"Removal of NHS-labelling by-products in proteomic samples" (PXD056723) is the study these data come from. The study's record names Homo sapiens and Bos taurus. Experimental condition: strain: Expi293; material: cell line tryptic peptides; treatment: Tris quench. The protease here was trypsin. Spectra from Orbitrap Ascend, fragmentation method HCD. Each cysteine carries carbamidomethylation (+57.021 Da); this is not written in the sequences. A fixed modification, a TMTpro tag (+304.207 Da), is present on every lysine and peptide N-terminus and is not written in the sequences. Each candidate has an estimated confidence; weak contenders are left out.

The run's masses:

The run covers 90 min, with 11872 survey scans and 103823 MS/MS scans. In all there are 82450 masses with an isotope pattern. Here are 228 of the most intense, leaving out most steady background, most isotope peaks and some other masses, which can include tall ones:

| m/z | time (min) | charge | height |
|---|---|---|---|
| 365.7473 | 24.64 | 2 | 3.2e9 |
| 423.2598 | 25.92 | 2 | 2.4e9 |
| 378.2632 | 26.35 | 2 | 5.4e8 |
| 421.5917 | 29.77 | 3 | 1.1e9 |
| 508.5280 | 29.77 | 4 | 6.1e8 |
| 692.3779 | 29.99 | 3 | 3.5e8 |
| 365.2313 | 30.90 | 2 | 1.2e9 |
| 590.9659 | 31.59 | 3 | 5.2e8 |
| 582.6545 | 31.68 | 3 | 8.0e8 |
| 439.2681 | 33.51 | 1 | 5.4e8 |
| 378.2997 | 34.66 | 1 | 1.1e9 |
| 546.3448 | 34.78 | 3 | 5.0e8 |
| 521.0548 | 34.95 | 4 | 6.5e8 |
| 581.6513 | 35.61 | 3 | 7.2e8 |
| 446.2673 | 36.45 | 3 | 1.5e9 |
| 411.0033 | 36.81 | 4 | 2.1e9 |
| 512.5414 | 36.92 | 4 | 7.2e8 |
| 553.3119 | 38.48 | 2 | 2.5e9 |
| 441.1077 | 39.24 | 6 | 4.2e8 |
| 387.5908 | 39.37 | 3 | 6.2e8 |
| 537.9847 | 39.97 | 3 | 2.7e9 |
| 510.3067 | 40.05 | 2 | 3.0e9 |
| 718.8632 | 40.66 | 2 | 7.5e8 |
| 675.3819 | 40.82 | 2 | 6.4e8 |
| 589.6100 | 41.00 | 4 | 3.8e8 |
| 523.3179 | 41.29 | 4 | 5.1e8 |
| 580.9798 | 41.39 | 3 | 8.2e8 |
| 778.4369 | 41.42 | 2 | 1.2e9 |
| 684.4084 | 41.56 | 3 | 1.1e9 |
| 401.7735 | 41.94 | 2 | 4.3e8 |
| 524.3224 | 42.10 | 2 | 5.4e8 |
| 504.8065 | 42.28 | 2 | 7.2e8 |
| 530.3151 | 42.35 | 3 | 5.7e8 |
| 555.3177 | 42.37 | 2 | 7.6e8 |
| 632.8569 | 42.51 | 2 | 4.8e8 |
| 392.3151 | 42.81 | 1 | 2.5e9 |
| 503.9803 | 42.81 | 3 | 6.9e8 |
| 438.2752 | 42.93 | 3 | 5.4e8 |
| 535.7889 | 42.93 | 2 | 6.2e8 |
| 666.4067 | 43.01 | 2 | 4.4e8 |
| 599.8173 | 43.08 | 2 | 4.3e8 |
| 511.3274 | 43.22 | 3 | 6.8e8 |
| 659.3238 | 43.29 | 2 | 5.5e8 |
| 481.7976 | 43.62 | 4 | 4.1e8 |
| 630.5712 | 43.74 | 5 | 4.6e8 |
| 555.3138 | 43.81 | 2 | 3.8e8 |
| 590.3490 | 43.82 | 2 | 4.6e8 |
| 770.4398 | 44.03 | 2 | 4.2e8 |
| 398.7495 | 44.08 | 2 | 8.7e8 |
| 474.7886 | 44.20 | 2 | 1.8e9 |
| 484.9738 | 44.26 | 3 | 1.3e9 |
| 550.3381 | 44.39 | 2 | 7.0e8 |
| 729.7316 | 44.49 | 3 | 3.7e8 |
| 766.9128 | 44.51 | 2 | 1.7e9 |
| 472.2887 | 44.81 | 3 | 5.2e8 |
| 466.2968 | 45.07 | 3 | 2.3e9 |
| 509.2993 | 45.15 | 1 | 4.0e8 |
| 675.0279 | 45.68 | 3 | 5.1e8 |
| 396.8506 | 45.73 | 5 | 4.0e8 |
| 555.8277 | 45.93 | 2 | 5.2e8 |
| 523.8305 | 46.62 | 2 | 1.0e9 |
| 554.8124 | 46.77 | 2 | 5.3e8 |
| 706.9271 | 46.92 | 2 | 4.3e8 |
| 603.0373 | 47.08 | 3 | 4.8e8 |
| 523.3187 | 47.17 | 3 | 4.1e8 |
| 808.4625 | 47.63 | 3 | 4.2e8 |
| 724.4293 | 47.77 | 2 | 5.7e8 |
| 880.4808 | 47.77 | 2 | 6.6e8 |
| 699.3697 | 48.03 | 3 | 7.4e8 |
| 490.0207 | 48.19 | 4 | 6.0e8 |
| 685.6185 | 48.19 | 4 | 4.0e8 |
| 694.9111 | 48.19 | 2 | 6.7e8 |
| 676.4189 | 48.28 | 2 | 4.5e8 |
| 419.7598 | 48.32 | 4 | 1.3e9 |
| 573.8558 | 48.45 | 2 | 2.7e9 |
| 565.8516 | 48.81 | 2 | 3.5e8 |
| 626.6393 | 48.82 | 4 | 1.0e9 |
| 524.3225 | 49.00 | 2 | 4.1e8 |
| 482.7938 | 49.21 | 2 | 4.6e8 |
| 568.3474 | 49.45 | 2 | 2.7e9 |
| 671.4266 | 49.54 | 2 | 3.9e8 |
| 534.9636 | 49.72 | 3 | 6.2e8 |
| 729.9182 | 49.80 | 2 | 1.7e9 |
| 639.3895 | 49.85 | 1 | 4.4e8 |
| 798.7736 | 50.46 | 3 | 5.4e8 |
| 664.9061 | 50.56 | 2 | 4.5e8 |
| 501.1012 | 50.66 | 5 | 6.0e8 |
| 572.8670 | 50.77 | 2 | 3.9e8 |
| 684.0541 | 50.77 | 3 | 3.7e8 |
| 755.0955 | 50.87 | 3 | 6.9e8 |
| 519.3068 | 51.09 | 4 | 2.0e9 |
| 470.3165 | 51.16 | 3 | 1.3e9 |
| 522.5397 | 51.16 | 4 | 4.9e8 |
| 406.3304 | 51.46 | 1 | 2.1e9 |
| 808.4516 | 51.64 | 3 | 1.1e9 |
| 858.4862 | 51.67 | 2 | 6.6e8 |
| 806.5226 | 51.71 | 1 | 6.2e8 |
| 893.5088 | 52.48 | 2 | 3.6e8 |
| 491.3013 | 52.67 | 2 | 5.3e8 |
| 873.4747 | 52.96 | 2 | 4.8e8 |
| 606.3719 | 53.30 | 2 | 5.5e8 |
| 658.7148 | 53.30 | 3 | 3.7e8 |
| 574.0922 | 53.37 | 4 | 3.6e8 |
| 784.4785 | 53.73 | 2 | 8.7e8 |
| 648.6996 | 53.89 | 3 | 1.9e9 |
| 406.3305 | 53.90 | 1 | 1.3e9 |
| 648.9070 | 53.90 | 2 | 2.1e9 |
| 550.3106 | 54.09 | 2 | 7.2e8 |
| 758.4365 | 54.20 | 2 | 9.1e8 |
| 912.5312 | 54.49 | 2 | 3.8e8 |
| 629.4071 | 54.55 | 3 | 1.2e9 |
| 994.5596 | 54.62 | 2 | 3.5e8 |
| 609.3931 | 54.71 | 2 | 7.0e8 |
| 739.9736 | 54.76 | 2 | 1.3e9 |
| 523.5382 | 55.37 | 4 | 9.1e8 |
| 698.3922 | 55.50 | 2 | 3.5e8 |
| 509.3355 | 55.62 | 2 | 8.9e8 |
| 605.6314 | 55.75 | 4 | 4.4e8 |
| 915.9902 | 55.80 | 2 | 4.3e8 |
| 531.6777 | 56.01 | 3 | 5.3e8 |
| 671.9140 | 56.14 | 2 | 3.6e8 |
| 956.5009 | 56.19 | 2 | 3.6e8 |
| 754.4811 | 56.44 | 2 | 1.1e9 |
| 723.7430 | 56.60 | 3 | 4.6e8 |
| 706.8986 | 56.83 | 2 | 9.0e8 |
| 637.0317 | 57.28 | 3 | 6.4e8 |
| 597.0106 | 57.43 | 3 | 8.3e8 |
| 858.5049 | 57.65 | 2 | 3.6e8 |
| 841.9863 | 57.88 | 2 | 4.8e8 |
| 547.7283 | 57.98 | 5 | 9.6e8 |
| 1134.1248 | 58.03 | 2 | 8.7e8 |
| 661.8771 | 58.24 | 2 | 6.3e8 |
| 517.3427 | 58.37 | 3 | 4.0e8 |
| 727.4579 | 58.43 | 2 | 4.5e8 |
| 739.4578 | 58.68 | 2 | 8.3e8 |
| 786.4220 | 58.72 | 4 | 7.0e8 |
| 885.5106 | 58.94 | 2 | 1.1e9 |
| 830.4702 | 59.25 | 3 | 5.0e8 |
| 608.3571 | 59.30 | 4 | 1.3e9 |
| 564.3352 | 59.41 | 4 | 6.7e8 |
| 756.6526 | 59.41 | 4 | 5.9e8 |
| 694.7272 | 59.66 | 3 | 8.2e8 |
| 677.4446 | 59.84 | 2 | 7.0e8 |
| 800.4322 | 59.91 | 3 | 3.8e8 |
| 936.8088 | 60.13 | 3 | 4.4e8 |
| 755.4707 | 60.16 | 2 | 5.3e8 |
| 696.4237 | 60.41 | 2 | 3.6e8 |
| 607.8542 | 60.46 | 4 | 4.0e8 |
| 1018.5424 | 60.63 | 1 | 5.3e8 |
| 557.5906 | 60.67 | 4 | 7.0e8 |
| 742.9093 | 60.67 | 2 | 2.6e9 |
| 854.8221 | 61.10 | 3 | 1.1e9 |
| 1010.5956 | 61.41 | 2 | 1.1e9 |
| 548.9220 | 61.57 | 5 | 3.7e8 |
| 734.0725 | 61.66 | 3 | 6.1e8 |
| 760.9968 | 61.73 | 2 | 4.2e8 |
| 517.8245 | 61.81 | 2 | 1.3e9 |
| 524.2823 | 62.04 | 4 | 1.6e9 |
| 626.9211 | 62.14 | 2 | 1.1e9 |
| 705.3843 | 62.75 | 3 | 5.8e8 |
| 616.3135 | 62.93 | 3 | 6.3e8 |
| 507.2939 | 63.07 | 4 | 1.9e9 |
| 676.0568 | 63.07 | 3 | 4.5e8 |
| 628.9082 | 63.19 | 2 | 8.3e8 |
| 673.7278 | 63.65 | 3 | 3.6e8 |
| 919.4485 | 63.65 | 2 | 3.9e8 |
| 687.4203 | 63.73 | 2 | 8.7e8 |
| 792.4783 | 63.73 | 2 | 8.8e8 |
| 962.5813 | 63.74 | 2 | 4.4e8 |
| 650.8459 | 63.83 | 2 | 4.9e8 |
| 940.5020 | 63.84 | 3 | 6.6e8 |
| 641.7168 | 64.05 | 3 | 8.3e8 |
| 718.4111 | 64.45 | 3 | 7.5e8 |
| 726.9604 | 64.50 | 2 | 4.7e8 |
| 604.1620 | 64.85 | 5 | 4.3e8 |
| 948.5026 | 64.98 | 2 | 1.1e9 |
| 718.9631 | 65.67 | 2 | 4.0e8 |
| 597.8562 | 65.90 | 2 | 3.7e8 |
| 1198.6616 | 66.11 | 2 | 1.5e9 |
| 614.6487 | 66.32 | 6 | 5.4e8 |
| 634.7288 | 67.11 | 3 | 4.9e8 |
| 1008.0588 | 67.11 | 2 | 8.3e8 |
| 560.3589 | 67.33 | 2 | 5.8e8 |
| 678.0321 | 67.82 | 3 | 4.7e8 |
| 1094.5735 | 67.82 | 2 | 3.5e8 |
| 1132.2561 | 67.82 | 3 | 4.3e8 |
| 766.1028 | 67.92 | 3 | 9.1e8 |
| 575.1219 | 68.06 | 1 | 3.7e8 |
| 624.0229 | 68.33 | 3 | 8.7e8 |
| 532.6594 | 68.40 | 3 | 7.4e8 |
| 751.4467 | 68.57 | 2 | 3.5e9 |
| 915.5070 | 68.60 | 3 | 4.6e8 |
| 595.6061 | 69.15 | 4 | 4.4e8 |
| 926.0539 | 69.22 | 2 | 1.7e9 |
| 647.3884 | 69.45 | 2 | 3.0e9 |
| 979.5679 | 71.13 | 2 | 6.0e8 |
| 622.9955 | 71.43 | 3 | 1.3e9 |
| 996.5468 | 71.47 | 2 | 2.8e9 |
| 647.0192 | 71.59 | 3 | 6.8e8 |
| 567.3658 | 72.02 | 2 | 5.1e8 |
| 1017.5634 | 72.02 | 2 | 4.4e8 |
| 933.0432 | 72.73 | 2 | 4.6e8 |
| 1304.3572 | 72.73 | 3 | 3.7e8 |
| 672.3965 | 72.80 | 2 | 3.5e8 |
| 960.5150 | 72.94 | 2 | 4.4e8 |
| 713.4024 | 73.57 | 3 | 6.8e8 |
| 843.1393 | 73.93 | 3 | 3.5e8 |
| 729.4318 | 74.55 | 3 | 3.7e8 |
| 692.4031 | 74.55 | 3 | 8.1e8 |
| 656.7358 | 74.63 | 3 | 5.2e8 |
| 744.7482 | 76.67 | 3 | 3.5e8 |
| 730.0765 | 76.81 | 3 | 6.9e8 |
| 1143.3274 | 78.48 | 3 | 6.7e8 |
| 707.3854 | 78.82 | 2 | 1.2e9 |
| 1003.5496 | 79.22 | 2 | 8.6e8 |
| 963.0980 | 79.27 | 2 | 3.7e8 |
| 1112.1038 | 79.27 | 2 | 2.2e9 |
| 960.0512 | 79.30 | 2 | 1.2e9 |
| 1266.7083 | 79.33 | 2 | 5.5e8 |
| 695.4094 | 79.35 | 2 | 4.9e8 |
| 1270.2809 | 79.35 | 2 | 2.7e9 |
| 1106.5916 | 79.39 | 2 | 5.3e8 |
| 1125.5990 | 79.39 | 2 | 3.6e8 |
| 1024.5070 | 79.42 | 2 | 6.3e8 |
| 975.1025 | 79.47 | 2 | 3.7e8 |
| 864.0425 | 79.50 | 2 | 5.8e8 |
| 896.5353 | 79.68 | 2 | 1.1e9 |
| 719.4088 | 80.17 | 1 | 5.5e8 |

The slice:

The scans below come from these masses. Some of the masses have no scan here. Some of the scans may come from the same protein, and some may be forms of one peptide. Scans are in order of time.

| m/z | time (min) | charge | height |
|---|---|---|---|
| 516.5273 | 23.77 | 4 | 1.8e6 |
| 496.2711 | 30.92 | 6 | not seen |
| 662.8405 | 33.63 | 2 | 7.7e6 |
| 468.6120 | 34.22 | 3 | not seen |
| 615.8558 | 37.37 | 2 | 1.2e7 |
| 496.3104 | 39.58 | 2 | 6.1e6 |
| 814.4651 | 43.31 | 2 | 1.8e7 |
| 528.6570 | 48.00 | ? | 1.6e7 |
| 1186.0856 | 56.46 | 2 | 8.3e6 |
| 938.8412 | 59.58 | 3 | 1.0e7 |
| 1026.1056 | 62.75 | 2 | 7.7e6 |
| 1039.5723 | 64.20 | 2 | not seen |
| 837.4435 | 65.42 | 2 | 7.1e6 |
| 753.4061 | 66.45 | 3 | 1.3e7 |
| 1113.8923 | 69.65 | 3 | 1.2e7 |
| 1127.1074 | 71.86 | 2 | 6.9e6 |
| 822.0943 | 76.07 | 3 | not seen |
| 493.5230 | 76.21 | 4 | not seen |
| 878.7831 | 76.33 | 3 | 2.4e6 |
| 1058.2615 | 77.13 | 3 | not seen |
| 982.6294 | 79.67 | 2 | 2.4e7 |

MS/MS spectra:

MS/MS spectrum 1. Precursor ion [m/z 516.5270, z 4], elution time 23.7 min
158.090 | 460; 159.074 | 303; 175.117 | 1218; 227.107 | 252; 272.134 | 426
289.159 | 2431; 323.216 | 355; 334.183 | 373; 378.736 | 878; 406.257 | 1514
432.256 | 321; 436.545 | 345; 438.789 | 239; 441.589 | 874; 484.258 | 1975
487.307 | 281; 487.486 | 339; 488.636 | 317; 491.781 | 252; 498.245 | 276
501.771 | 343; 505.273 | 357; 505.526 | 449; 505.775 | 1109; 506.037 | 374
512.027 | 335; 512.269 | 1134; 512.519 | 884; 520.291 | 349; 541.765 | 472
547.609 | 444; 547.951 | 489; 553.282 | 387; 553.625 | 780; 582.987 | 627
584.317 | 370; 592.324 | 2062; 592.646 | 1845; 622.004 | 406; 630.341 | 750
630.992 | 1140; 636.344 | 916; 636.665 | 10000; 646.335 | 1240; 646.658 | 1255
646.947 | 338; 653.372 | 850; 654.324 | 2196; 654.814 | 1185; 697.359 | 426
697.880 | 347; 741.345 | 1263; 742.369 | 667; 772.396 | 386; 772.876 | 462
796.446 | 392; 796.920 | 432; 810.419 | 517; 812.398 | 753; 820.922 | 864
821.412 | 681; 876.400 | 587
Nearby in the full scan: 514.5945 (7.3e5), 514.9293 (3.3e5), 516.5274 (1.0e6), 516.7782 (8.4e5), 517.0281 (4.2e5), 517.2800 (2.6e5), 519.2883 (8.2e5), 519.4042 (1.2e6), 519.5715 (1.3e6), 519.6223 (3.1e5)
Rank 1: TPPRPQGQRPEPENR [fairly high]
Annotation: 175.117 y1 +R, 289.159 y2 +N, 741.345 y6, 541.765 y9++ +GQR, 654.324 y11++ +PQ, 436.545 y11+++, 553.282 y14+++ +PPR, 406.257 b1 +T, 378.736 b4++ +PPR, 441.589 b9+++, 592.324 b13+++, 630.341 b14+++ +N, 158.090 y1-NH3, 272.134 y2-NH3, 772.396 y13-NH3++, 820.922 y14-NH3++, 653.372 b9-NH3++, 512.027 precursor-H2O++++, 512.269 precursor-NH3++++, 512.519 precursor-NH3++++ isotope

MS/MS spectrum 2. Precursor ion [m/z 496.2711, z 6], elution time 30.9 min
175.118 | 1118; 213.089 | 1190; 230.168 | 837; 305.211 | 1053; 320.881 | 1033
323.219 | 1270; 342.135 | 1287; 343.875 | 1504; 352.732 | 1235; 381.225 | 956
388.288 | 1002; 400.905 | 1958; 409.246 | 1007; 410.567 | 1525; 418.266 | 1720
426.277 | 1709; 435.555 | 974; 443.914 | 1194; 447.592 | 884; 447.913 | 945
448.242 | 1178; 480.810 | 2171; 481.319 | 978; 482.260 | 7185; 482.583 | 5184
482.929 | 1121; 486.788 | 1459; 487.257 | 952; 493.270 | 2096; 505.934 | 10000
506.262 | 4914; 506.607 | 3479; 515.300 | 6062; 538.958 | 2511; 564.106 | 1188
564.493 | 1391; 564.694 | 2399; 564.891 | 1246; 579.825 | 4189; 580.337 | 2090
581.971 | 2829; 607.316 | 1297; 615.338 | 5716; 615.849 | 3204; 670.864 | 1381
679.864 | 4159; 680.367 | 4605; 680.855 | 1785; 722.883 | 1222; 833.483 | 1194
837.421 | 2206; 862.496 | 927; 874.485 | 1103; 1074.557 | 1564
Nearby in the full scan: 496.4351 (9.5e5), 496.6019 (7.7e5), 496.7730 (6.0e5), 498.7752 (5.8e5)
Rank 1: NKHPDEDAVEAEGHEVKR [high]
Annotation: 175.118 y1 +R, 418.266 y4++ +EVK, 486.788 y5++ +H, 515.300 y6++ +G, 343.875 y6+++, 579.825 y7++ +E, 615.338 y8++ +A, 410.567 y8+++, 679.864 y9++ +E, 426.277 b2++ +NK, 400.905 b5+++ +HPD, 443.914 b6+++ +E, 722.883 b7++ +D, 482.260 b7+++, 505.934 b8+++ +A, 538.958 b9+++ +V, 581.971 b10+++ +E, 670.864 y9-H2O++, 493.270 precursor-H2O^6, 305.211 whole tag, 680.367 y9++ isotope

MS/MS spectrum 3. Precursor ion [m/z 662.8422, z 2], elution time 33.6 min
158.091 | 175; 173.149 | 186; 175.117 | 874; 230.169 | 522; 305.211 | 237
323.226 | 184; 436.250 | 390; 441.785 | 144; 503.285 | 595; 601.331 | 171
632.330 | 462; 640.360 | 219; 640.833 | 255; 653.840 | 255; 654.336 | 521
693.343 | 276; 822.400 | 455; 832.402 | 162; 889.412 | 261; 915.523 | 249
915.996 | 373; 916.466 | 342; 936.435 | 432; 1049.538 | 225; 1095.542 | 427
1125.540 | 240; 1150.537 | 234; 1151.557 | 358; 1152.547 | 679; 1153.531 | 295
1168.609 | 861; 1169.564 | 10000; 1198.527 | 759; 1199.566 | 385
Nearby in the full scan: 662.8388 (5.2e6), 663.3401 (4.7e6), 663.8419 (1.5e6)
Rank 1: MQEENITR [fairly high]
Annotation: 175.117 y1 +R, 503.285 y4 +NIT, 632.330 y5 +E, 889.412 y7 +QE, 436.250 b1 +M, 693.343 b3 +QE, 822.400 b4 +E, 936.435 b5 +N, 1049.538 b6 +I, 158.091 y1-NH3, 653.840 precursor-H2O++, 654.336 precursor-NH3++, 305.211 whole tag

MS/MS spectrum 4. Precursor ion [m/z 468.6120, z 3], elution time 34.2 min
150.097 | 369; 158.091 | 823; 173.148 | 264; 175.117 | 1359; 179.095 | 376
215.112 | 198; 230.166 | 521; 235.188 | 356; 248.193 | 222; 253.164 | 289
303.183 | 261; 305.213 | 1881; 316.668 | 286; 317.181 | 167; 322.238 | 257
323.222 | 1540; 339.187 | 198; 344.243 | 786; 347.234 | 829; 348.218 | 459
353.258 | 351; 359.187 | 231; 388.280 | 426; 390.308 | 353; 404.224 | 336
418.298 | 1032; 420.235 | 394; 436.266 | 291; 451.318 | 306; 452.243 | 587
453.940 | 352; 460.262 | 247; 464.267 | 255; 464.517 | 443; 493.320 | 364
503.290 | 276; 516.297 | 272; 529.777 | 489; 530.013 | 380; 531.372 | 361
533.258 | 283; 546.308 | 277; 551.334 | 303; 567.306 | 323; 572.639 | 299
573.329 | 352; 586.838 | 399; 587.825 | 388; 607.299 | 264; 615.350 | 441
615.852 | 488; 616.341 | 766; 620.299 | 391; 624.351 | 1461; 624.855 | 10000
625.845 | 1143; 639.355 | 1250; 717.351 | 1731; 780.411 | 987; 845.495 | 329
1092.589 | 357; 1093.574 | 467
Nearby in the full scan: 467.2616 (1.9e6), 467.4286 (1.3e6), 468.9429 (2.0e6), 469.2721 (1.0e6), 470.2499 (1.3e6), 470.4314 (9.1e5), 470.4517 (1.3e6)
Rank 1: IIRPSETAGR [high]
Annotation: 175.117 y1 +R, 303.183 y3 +AG, 404.224 y4 +T, 533.258 y5 +E, 620.299 y6 +S, 717.351 y7 +P, 359.187 y7++, 418.298 b1 +I, 531.372 b2 +I, 344.243 b3++ +R, 551.334 b7++, 158.091 y1-NH3, 215.112 y2-NH3, 390.308 a1, 305.213 whole tag

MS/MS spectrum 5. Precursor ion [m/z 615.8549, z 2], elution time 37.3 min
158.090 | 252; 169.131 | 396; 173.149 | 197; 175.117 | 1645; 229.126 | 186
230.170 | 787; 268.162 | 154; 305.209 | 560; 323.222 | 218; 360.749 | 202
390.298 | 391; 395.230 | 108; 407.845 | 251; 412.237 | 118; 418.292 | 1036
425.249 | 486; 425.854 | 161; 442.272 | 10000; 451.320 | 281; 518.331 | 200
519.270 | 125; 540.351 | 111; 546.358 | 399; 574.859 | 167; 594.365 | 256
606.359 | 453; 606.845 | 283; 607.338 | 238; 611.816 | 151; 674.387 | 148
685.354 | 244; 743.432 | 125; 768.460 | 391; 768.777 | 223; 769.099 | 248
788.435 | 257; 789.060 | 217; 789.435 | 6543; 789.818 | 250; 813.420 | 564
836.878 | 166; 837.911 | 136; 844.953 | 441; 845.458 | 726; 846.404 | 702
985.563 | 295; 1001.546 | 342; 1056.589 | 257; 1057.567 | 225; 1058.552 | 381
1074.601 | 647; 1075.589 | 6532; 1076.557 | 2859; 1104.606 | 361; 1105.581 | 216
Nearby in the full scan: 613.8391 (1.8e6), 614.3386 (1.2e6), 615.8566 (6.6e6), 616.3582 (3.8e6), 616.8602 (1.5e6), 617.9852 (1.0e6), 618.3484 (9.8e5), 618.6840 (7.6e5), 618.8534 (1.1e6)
Rank 1: IQAGDPVAR [high]
Annotation: 175.117 y1 +R, 442.272 y4 +PVA, 685.354 y7 +AGD, 813.420 y8 +Q, 418.292 b1 +I, 789.435 b5, 985.563 b7 +PV, 1056.589 b8 +A, 158.090 y1-NH3, 229.126 y2-NH3, 425.249 y4-NH3, 390.298 a1, 606.845 precursor-H2O++, 607.338 precursor-NH3++, 268.162 internal PVA, 305.209 whole tag

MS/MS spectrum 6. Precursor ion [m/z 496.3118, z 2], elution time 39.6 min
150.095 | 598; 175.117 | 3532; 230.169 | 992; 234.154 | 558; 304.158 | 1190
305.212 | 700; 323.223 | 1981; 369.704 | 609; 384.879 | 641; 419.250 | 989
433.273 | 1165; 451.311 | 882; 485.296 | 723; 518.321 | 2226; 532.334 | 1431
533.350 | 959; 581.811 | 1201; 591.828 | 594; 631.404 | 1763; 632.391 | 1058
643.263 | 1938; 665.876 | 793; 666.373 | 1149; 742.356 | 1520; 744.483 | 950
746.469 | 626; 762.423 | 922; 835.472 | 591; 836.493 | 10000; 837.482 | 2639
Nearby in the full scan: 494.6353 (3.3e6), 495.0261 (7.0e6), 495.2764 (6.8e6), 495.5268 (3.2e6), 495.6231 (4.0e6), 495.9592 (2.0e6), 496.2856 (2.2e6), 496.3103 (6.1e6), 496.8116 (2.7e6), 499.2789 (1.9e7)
Rank 1: no reliable match

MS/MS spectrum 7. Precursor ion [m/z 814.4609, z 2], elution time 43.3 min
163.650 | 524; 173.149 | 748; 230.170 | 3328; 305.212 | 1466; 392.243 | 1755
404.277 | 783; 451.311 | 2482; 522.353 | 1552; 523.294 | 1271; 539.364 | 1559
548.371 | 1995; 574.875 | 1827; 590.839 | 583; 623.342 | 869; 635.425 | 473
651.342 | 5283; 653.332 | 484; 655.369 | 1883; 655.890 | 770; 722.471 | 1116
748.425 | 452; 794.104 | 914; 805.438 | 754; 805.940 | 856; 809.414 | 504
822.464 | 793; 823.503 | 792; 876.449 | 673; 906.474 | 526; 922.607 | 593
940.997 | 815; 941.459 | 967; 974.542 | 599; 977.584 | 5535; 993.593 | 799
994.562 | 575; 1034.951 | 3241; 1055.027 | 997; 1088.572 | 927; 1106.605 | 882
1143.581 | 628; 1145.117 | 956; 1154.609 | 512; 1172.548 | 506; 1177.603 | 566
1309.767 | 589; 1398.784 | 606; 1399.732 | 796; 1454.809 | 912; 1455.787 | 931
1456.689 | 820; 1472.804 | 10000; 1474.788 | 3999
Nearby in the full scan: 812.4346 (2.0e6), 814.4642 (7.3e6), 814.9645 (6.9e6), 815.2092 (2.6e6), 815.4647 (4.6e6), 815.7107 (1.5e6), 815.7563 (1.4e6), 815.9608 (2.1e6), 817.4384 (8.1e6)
Rank 1: SMQPGTSLAK [high]
Annotation: 451.311 y1 +K, 522.353 y2 +A, 722.471 y4 +SL, 823.503 y5 +T, 977.584 y7 +PG, 392.243 b1 +S, 523.294 b2 +M, 651.342 b3 +Q, 906.474 b6 +PGT, 1106.605 b8 +SL, 1177.603 b9 +A, 1088.572 b8-H2O, 623.342 a3, 805.940 precursor-NH3++, 305.212 whole tag

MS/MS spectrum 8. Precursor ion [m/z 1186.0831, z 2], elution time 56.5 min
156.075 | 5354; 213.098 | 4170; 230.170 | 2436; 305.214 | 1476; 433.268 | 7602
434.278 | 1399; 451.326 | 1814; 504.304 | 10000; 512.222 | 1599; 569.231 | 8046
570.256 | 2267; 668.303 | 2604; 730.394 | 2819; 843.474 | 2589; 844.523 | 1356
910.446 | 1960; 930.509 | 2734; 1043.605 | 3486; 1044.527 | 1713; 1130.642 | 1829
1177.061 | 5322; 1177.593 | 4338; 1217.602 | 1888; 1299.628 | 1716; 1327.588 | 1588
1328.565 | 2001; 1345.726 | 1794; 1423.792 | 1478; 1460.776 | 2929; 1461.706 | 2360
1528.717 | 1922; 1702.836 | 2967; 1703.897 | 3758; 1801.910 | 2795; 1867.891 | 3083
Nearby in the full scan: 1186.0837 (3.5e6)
Rank 1: no reliable match

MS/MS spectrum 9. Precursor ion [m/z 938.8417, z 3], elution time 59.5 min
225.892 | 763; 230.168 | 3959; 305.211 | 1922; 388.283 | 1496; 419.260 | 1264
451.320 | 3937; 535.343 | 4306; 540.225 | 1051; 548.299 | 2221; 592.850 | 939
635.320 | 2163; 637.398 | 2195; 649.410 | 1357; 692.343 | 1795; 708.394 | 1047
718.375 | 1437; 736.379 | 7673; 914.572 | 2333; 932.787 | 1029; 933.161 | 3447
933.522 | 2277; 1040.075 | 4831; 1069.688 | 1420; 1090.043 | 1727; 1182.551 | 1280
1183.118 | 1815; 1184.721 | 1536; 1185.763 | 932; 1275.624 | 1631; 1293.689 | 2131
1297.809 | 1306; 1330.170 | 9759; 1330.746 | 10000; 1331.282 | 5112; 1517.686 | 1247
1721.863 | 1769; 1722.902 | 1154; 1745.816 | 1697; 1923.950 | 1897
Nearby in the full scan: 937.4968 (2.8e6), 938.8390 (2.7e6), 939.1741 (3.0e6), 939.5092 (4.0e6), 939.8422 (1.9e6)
Rank 1: NESTPPSEELELDKWK [high]
Annotation: 451.320 y1 +K, 637.398 y2 +W, 1069.688 y3 +K, 1184.721 y4 +D, 1297.809 y5 +L, 649.410 y5++, 1040.075 y12++, 419.260 b1 +N, 548.299 b2 +E, 635.320 b3 +S, 736.379 b4 +T, 1275.624 b9, 1745.816 b13, 718.375 b4-H2O, 933.161 precursor-NH3+++, 540.225 internal PPSEE

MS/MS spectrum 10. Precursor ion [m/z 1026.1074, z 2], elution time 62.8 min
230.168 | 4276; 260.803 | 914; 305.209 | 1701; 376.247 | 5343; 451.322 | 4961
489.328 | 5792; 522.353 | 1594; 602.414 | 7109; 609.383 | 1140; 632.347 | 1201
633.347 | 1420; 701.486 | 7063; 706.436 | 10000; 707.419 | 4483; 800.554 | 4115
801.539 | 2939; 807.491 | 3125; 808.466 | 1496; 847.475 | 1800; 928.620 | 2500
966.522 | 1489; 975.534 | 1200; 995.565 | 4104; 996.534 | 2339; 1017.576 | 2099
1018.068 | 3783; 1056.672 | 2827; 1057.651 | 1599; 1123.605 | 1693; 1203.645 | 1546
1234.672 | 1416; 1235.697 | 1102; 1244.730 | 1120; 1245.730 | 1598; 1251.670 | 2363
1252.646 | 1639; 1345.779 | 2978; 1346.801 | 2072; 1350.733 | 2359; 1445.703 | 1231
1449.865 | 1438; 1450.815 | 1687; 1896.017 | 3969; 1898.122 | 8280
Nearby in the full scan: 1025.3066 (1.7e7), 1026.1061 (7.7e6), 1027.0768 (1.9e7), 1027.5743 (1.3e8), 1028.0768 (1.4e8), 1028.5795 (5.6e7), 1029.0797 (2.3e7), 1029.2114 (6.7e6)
Rank 1: ALIVVQQGMTPSAK [high]
Annotation: 451.322 y1 +K, 522.353 y2 +A, 609.383 y3 +S, 706.436 y4 +P, 807.491 y5 +T, 995.565 y7 +GM, 1123.605 y8 +Q, 1251.670 y9 +Q, 1350.733 y10 +V, 376.247 b1 +A, 489.328 b2 +L, 602.414 b3 +I, 701.486 b4 +V, 800.554 b5 +V, 928.620 b6 +Q, 1056.672 b7 +Q, 1244.730 b9 +GM, 1345.779 b10 +T, 1245.730 b9 isotope

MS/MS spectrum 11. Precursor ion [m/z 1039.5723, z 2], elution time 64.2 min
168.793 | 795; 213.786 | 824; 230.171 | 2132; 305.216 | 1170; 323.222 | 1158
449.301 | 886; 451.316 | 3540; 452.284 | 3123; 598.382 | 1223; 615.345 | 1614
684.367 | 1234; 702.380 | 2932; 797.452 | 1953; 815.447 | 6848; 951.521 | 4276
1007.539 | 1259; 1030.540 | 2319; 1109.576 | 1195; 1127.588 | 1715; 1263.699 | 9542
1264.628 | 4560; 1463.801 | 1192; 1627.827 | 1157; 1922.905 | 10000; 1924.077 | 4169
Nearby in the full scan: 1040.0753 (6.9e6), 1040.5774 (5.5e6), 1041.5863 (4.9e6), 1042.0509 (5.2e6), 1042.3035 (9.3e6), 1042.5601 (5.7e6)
Rank 1: FYSLPQSPQQFK [high]
Annotation: 451.316 y1 +K, 598.382 y2 +F, 1263.699 y8, 1463.801 y10 +SL, 452.284 b1 +F, 615.345 b2 +Y, 702.380 b3 +S, 815.447 b4 +L, 1127.588 b7 +PQS, 1627.827 b11, 684.367 b3-H2O, 797.452 b4-H2O, 1109.576 b7-H2O

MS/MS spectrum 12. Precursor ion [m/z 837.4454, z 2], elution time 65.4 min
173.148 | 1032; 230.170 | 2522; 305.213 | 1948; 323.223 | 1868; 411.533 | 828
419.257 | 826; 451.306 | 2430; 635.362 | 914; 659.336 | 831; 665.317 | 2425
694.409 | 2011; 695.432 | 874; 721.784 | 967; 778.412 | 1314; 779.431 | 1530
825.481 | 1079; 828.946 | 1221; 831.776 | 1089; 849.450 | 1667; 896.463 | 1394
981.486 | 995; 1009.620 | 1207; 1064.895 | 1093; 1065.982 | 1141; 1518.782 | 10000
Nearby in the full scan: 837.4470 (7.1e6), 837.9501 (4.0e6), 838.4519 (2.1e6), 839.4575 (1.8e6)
Rank 1: NMDIAMGWK [high]
Annotation: 694.409 y3 +GWK, 419.257 b1 +N, 665.317 b3 +MD, 778.412 b4 +I, 849.450 b5 +A, 828.946 precursor-NH3++, 305.213 whole tag

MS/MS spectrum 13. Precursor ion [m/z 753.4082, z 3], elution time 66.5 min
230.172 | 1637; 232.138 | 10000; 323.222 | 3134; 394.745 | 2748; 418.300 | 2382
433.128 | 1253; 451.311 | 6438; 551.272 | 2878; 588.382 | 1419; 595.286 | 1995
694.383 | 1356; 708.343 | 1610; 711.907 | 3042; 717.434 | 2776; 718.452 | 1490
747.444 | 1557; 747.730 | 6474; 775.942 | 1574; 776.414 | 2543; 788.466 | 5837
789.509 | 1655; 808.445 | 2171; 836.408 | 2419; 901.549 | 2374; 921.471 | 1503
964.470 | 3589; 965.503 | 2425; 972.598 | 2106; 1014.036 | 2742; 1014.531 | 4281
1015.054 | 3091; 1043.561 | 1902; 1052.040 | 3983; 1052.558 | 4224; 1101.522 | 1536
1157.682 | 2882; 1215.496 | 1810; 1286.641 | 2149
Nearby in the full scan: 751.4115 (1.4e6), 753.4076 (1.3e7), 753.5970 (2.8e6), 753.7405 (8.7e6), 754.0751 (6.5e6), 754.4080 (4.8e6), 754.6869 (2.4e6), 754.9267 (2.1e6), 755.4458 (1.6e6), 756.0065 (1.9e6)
Rank 1: LGLEALAANHQQLFTDGR [high]
Annotation: 232.138 y2 +GR, 595.286 y5 +FTD, 836.408 y7 +QL, 964.470 y8 +Q, 1101.522 y9 +H, 551.272 y9++, 1286.641 y11 +AN, 418.300 b1 +L, 717.434 b4 +GLE, 788.466 b5 +A, 901.549 b6 +L, 972.598 b7 +A, 1157.682 b9 +AN, 711.907 b11++ +HQ, 775.942 b12++ +Q, 1014.036 b16++, 747.730 precursor-NH3+++, 1014.531 b16++ isotope

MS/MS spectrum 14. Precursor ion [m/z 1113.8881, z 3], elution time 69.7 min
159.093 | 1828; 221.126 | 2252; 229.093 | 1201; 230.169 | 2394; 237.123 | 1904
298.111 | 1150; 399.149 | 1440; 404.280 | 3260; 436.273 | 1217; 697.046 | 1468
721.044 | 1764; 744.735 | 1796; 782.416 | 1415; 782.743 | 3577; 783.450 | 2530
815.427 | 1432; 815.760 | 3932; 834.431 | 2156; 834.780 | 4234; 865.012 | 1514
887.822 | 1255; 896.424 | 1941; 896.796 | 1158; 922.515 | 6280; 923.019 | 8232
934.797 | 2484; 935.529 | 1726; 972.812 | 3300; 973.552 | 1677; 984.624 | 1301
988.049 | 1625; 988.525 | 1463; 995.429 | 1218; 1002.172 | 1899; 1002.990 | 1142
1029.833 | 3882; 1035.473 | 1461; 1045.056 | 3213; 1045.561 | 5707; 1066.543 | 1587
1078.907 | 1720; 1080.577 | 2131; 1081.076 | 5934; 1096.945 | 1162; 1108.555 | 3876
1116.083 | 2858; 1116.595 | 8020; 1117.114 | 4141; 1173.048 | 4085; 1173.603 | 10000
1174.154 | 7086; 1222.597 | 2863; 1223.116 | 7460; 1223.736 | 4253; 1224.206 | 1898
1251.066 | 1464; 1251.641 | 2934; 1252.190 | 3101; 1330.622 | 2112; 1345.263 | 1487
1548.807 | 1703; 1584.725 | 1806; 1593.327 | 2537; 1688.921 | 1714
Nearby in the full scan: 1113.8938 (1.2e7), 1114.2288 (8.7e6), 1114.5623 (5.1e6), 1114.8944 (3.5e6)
Rank 1: none found

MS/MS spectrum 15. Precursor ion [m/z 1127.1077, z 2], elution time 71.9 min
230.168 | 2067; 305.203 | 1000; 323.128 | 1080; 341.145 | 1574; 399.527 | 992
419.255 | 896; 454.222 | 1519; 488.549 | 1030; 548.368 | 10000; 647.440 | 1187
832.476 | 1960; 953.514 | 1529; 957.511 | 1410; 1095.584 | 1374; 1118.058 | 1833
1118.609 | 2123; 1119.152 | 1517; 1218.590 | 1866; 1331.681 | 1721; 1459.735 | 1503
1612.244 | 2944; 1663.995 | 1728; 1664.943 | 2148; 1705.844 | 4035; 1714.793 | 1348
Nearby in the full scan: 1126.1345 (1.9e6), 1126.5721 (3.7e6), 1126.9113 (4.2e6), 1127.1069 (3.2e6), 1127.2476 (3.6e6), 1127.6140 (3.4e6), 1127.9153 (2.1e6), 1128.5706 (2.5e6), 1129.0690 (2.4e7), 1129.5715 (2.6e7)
Rank 1: NNGNWQEALQFVPK [high]
Annotation: 548.368 y2 +PK, 647.440 y3 +V, 832.476 y11++, 419.255 b1 +N, 1218.590 b8, 1331.681 b9 +L, 1459.735 b10 +Q, 1705.844 b12 +FV, 1118.609 precursor-NH3++

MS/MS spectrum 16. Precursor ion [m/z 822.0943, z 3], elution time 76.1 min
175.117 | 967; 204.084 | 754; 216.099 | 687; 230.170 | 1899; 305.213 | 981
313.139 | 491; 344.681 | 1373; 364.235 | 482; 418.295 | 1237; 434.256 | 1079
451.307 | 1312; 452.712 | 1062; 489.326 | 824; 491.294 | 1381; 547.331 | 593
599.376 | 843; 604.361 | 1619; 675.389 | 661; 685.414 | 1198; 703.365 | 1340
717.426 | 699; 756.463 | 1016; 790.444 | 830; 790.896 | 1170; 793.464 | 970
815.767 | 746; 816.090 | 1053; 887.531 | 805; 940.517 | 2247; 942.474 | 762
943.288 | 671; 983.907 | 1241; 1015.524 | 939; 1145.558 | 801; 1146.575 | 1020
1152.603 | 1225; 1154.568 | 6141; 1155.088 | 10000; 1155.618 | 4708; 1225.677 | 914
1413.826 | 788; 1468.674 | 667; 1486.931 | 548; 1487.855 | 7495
Rank 1: ELQNTVSQLLESEGWNRR isolated at M+1 [medium]
Annotation: 175.117 y1 +R, 344.681 y5++, 452.712 y7++ +SE, 1146.575 y9 +LE, 1015.524 y17++, 434.256 b1 +E, 547.331 b2 +L, 675.389 b3 +Q, 815.767 precursor-H2O+++, 816.090 precursor-NH3+++, 305.213 whole tag

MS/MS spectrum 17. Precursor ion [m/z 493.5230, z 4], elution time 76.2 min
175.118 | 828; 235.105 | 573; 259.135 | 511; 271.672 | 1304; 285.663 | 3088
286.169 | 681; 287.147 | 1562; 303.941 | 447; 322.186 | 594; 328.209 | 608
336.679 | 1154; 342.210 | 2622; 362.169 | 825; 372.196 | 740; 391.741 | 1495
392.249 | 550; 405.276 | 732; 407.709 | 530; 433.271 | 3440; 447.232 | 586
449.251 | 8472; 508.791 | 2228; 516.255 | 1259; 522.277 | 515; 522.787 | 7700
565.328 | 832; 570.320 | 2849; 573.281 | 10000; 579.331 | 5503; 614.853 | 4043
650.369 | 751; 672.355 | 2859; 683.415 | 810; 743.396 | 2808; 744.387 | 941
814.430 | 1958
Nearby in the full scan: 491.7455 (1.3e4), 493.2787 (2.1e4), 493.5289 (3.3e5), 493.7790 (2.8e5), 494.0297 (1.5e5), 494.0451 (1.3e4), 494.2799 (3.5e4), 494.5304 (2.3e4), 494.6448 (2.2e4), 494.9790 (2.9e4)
Rank 1: QHLVDFLAAVGGHFR [high]
Annotation: 175.118 y1 +R, 322.186 y2 +F, 516.255 y4 +GH, 573.281 y5 +G, 287.147 y5++, 672.355 y6 +V, 336.679 y6++, 743.396 y7 +A, 372.196 y7++, 814.430 y8 +A, 433.271 b1 +Q, 285.663 b2++ +H, 683.415 b3 +L, 342.210 b3++, 391.741 b4++ +V, 449.251 b5++ +D, 522.787 b6++ +F, 579.331 b7++ +L, 614.853 b8++ +A, 650.369 b9++ +A, 570.320 b7-H2O++, 405.276 a1, 362.169 internal VDF

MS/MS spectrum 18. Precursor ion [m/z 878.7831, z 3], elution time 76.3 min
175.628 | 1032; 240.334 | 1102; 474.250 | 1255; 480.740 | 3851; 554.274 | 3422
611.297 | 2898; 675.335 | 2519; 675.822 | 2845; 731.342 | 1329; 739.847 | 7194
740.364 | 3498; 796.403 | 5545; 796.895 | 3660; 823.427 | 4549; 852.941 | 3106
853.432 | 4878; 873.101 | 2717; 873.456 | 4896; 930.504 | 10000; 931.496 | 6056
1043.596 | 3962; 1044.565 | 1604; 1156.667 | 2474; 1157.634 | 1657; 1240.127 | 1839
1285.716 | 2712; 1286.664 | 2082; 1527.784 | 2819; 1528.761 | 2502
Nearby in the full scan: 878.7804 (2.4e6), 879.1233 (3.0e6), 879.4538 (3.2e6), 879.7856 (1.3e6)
Rank 1: NFAADHFNQEILPVFLNANR [fairly high]
Annotation: 474.250 y4, 930.504 y8, 1043.596 y9 +L, 1156.667 y10 +I, 1285.716 y11 +E, 823.427 b5, 480.740 b6++ +H, 554.274 b7++ +F, 611.297 b8++ +N, 675.335 b9++ +Q, 739.847 b10++ +E, 796.403 b11++ +I, 852.941 b12++ +L, 731.342 b10-NH3++, 873.101 precursor-NH3+++

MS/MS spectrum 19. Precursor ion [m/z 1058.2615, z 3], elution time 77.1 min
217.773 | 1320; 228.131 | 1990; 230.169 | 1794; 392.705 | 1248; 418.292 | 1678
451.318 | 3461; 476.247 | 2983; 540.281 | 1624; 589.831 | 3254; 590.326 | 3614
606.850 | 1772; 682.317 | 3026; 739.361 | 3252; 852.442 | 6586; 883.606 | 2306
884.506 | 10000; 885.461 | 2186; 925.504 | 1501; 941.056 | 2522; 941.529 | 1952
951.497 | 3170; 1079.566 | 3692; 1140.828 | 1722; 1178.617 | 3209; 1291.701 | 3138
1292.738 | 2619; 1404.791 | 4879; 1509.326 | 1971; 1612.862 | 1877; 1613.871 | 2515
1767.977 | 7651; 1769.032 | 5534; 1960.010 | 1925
Rank 1: DFDGLVQVIIPQDESAASVKK isolated at M+1 [fairly high]
Annotation: 451.318 y1 +K, 883.606 y2 +K, 1767.977 y11, 884.506 y11++, 941.056 y12++ +I, 739.361 b4, 852.442 b5 +L, 951.497 b6 +V, 1079.566 b7 +Q, 1178.617 b8 +V, 1291.701 b9 +I, 1404.791 b10 +I, 1612.862 b12-NH3, 228.131 internal VQ, 1613.871 b12-NH3 isotope

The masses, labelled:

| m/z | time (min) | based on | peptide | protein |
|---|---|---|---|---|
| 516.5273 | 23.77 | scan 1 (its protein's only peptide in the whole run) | TPPRPQGQRPEPENR | RNF185 (rests on one peptide) |
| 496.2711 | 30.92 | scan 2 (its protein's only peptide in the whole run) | NKHPDEDAVEAEGHEVKR | PPP4R2 (rests on one peptide) |
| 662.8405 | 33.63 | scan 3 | MQEENITR | POLR2E |
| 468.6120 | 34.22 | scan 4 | IIRPSETAGR | POLR2E |
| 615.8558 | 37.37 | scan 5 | IQAGDPVAR | POLR2E |
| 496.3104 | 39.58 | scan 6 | unassigned | - |
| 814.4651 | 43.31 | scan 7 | SMQPGTSLAK | TRMT10C |
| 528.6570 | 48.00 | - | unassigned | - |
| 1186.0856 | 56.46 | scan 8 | unassigned | - |
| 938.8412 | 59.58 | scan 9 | NESTPPSEELELDKWK | TRMT10C |
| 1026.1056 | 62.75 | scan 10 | ALIVVQQGMTPSAK | POLR2E |
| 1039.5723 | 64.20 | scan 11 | FYSLPQSPQQFK | DARS2 |
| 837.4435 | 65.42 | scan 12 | NMDIAMGWK | TRMT10C |
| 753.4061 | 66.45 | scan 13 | LGLEALAANHQQLFTDGR | YARS2 |
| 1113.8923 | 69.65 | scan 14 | unassigned | - |
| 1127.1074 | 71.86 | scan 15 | NNGNWQEALQFVPK | TRMT10C |
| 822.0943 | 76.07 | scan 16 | ELQNTVSQLLESEGWNRR isolated at M+1 (uncertain) | TRMT10C, if the peptide is right |
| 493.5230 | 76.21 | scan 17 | QHLVDFLAAVGGHFR | YARS2 |
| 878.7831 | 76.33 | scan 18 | NFAADHFNQEILPVFLNANR | DARS2 |
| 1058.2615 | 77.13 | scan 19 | DFDGLVQVIIPQDESAASVKK isolated at M+1 | DARS2 |
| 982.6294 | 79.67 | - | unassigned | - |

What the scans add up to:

- Scans 3, 4, 5 and 10: 4 peptides of DNA-directed RNA polymerases I, II, and III subunit RPABC1 (POLR2E, P19388). These scans cover residues 94-115, 173-181 and 193-202 of its 210 residues.
- Scans 7, 9, 12 and 15: 4 peptides of tRNA methyltransferase 10 homolog C (TRMT10C, Q7L0Y3). These scans cover residues 52-67, 186-194, 316-325 and 365-378 of its 403 residues. Scan 16 may belong here too.
- Scans 11, 18 and 19: 3 peptides of Aspartate--tRNA ligase, mitochondrial (DARS2, Q6PI48). These scans cover residues 85-105, 236-247 and 389-408 of its 645 residues.
- Scans 13 and 17: 2 peptides of Tyrosine--tRNA ligase, mitochondrial (YARS2, Q9Y2Z4). These scans cover residues 146-163 and 180-194 of its 477 residues.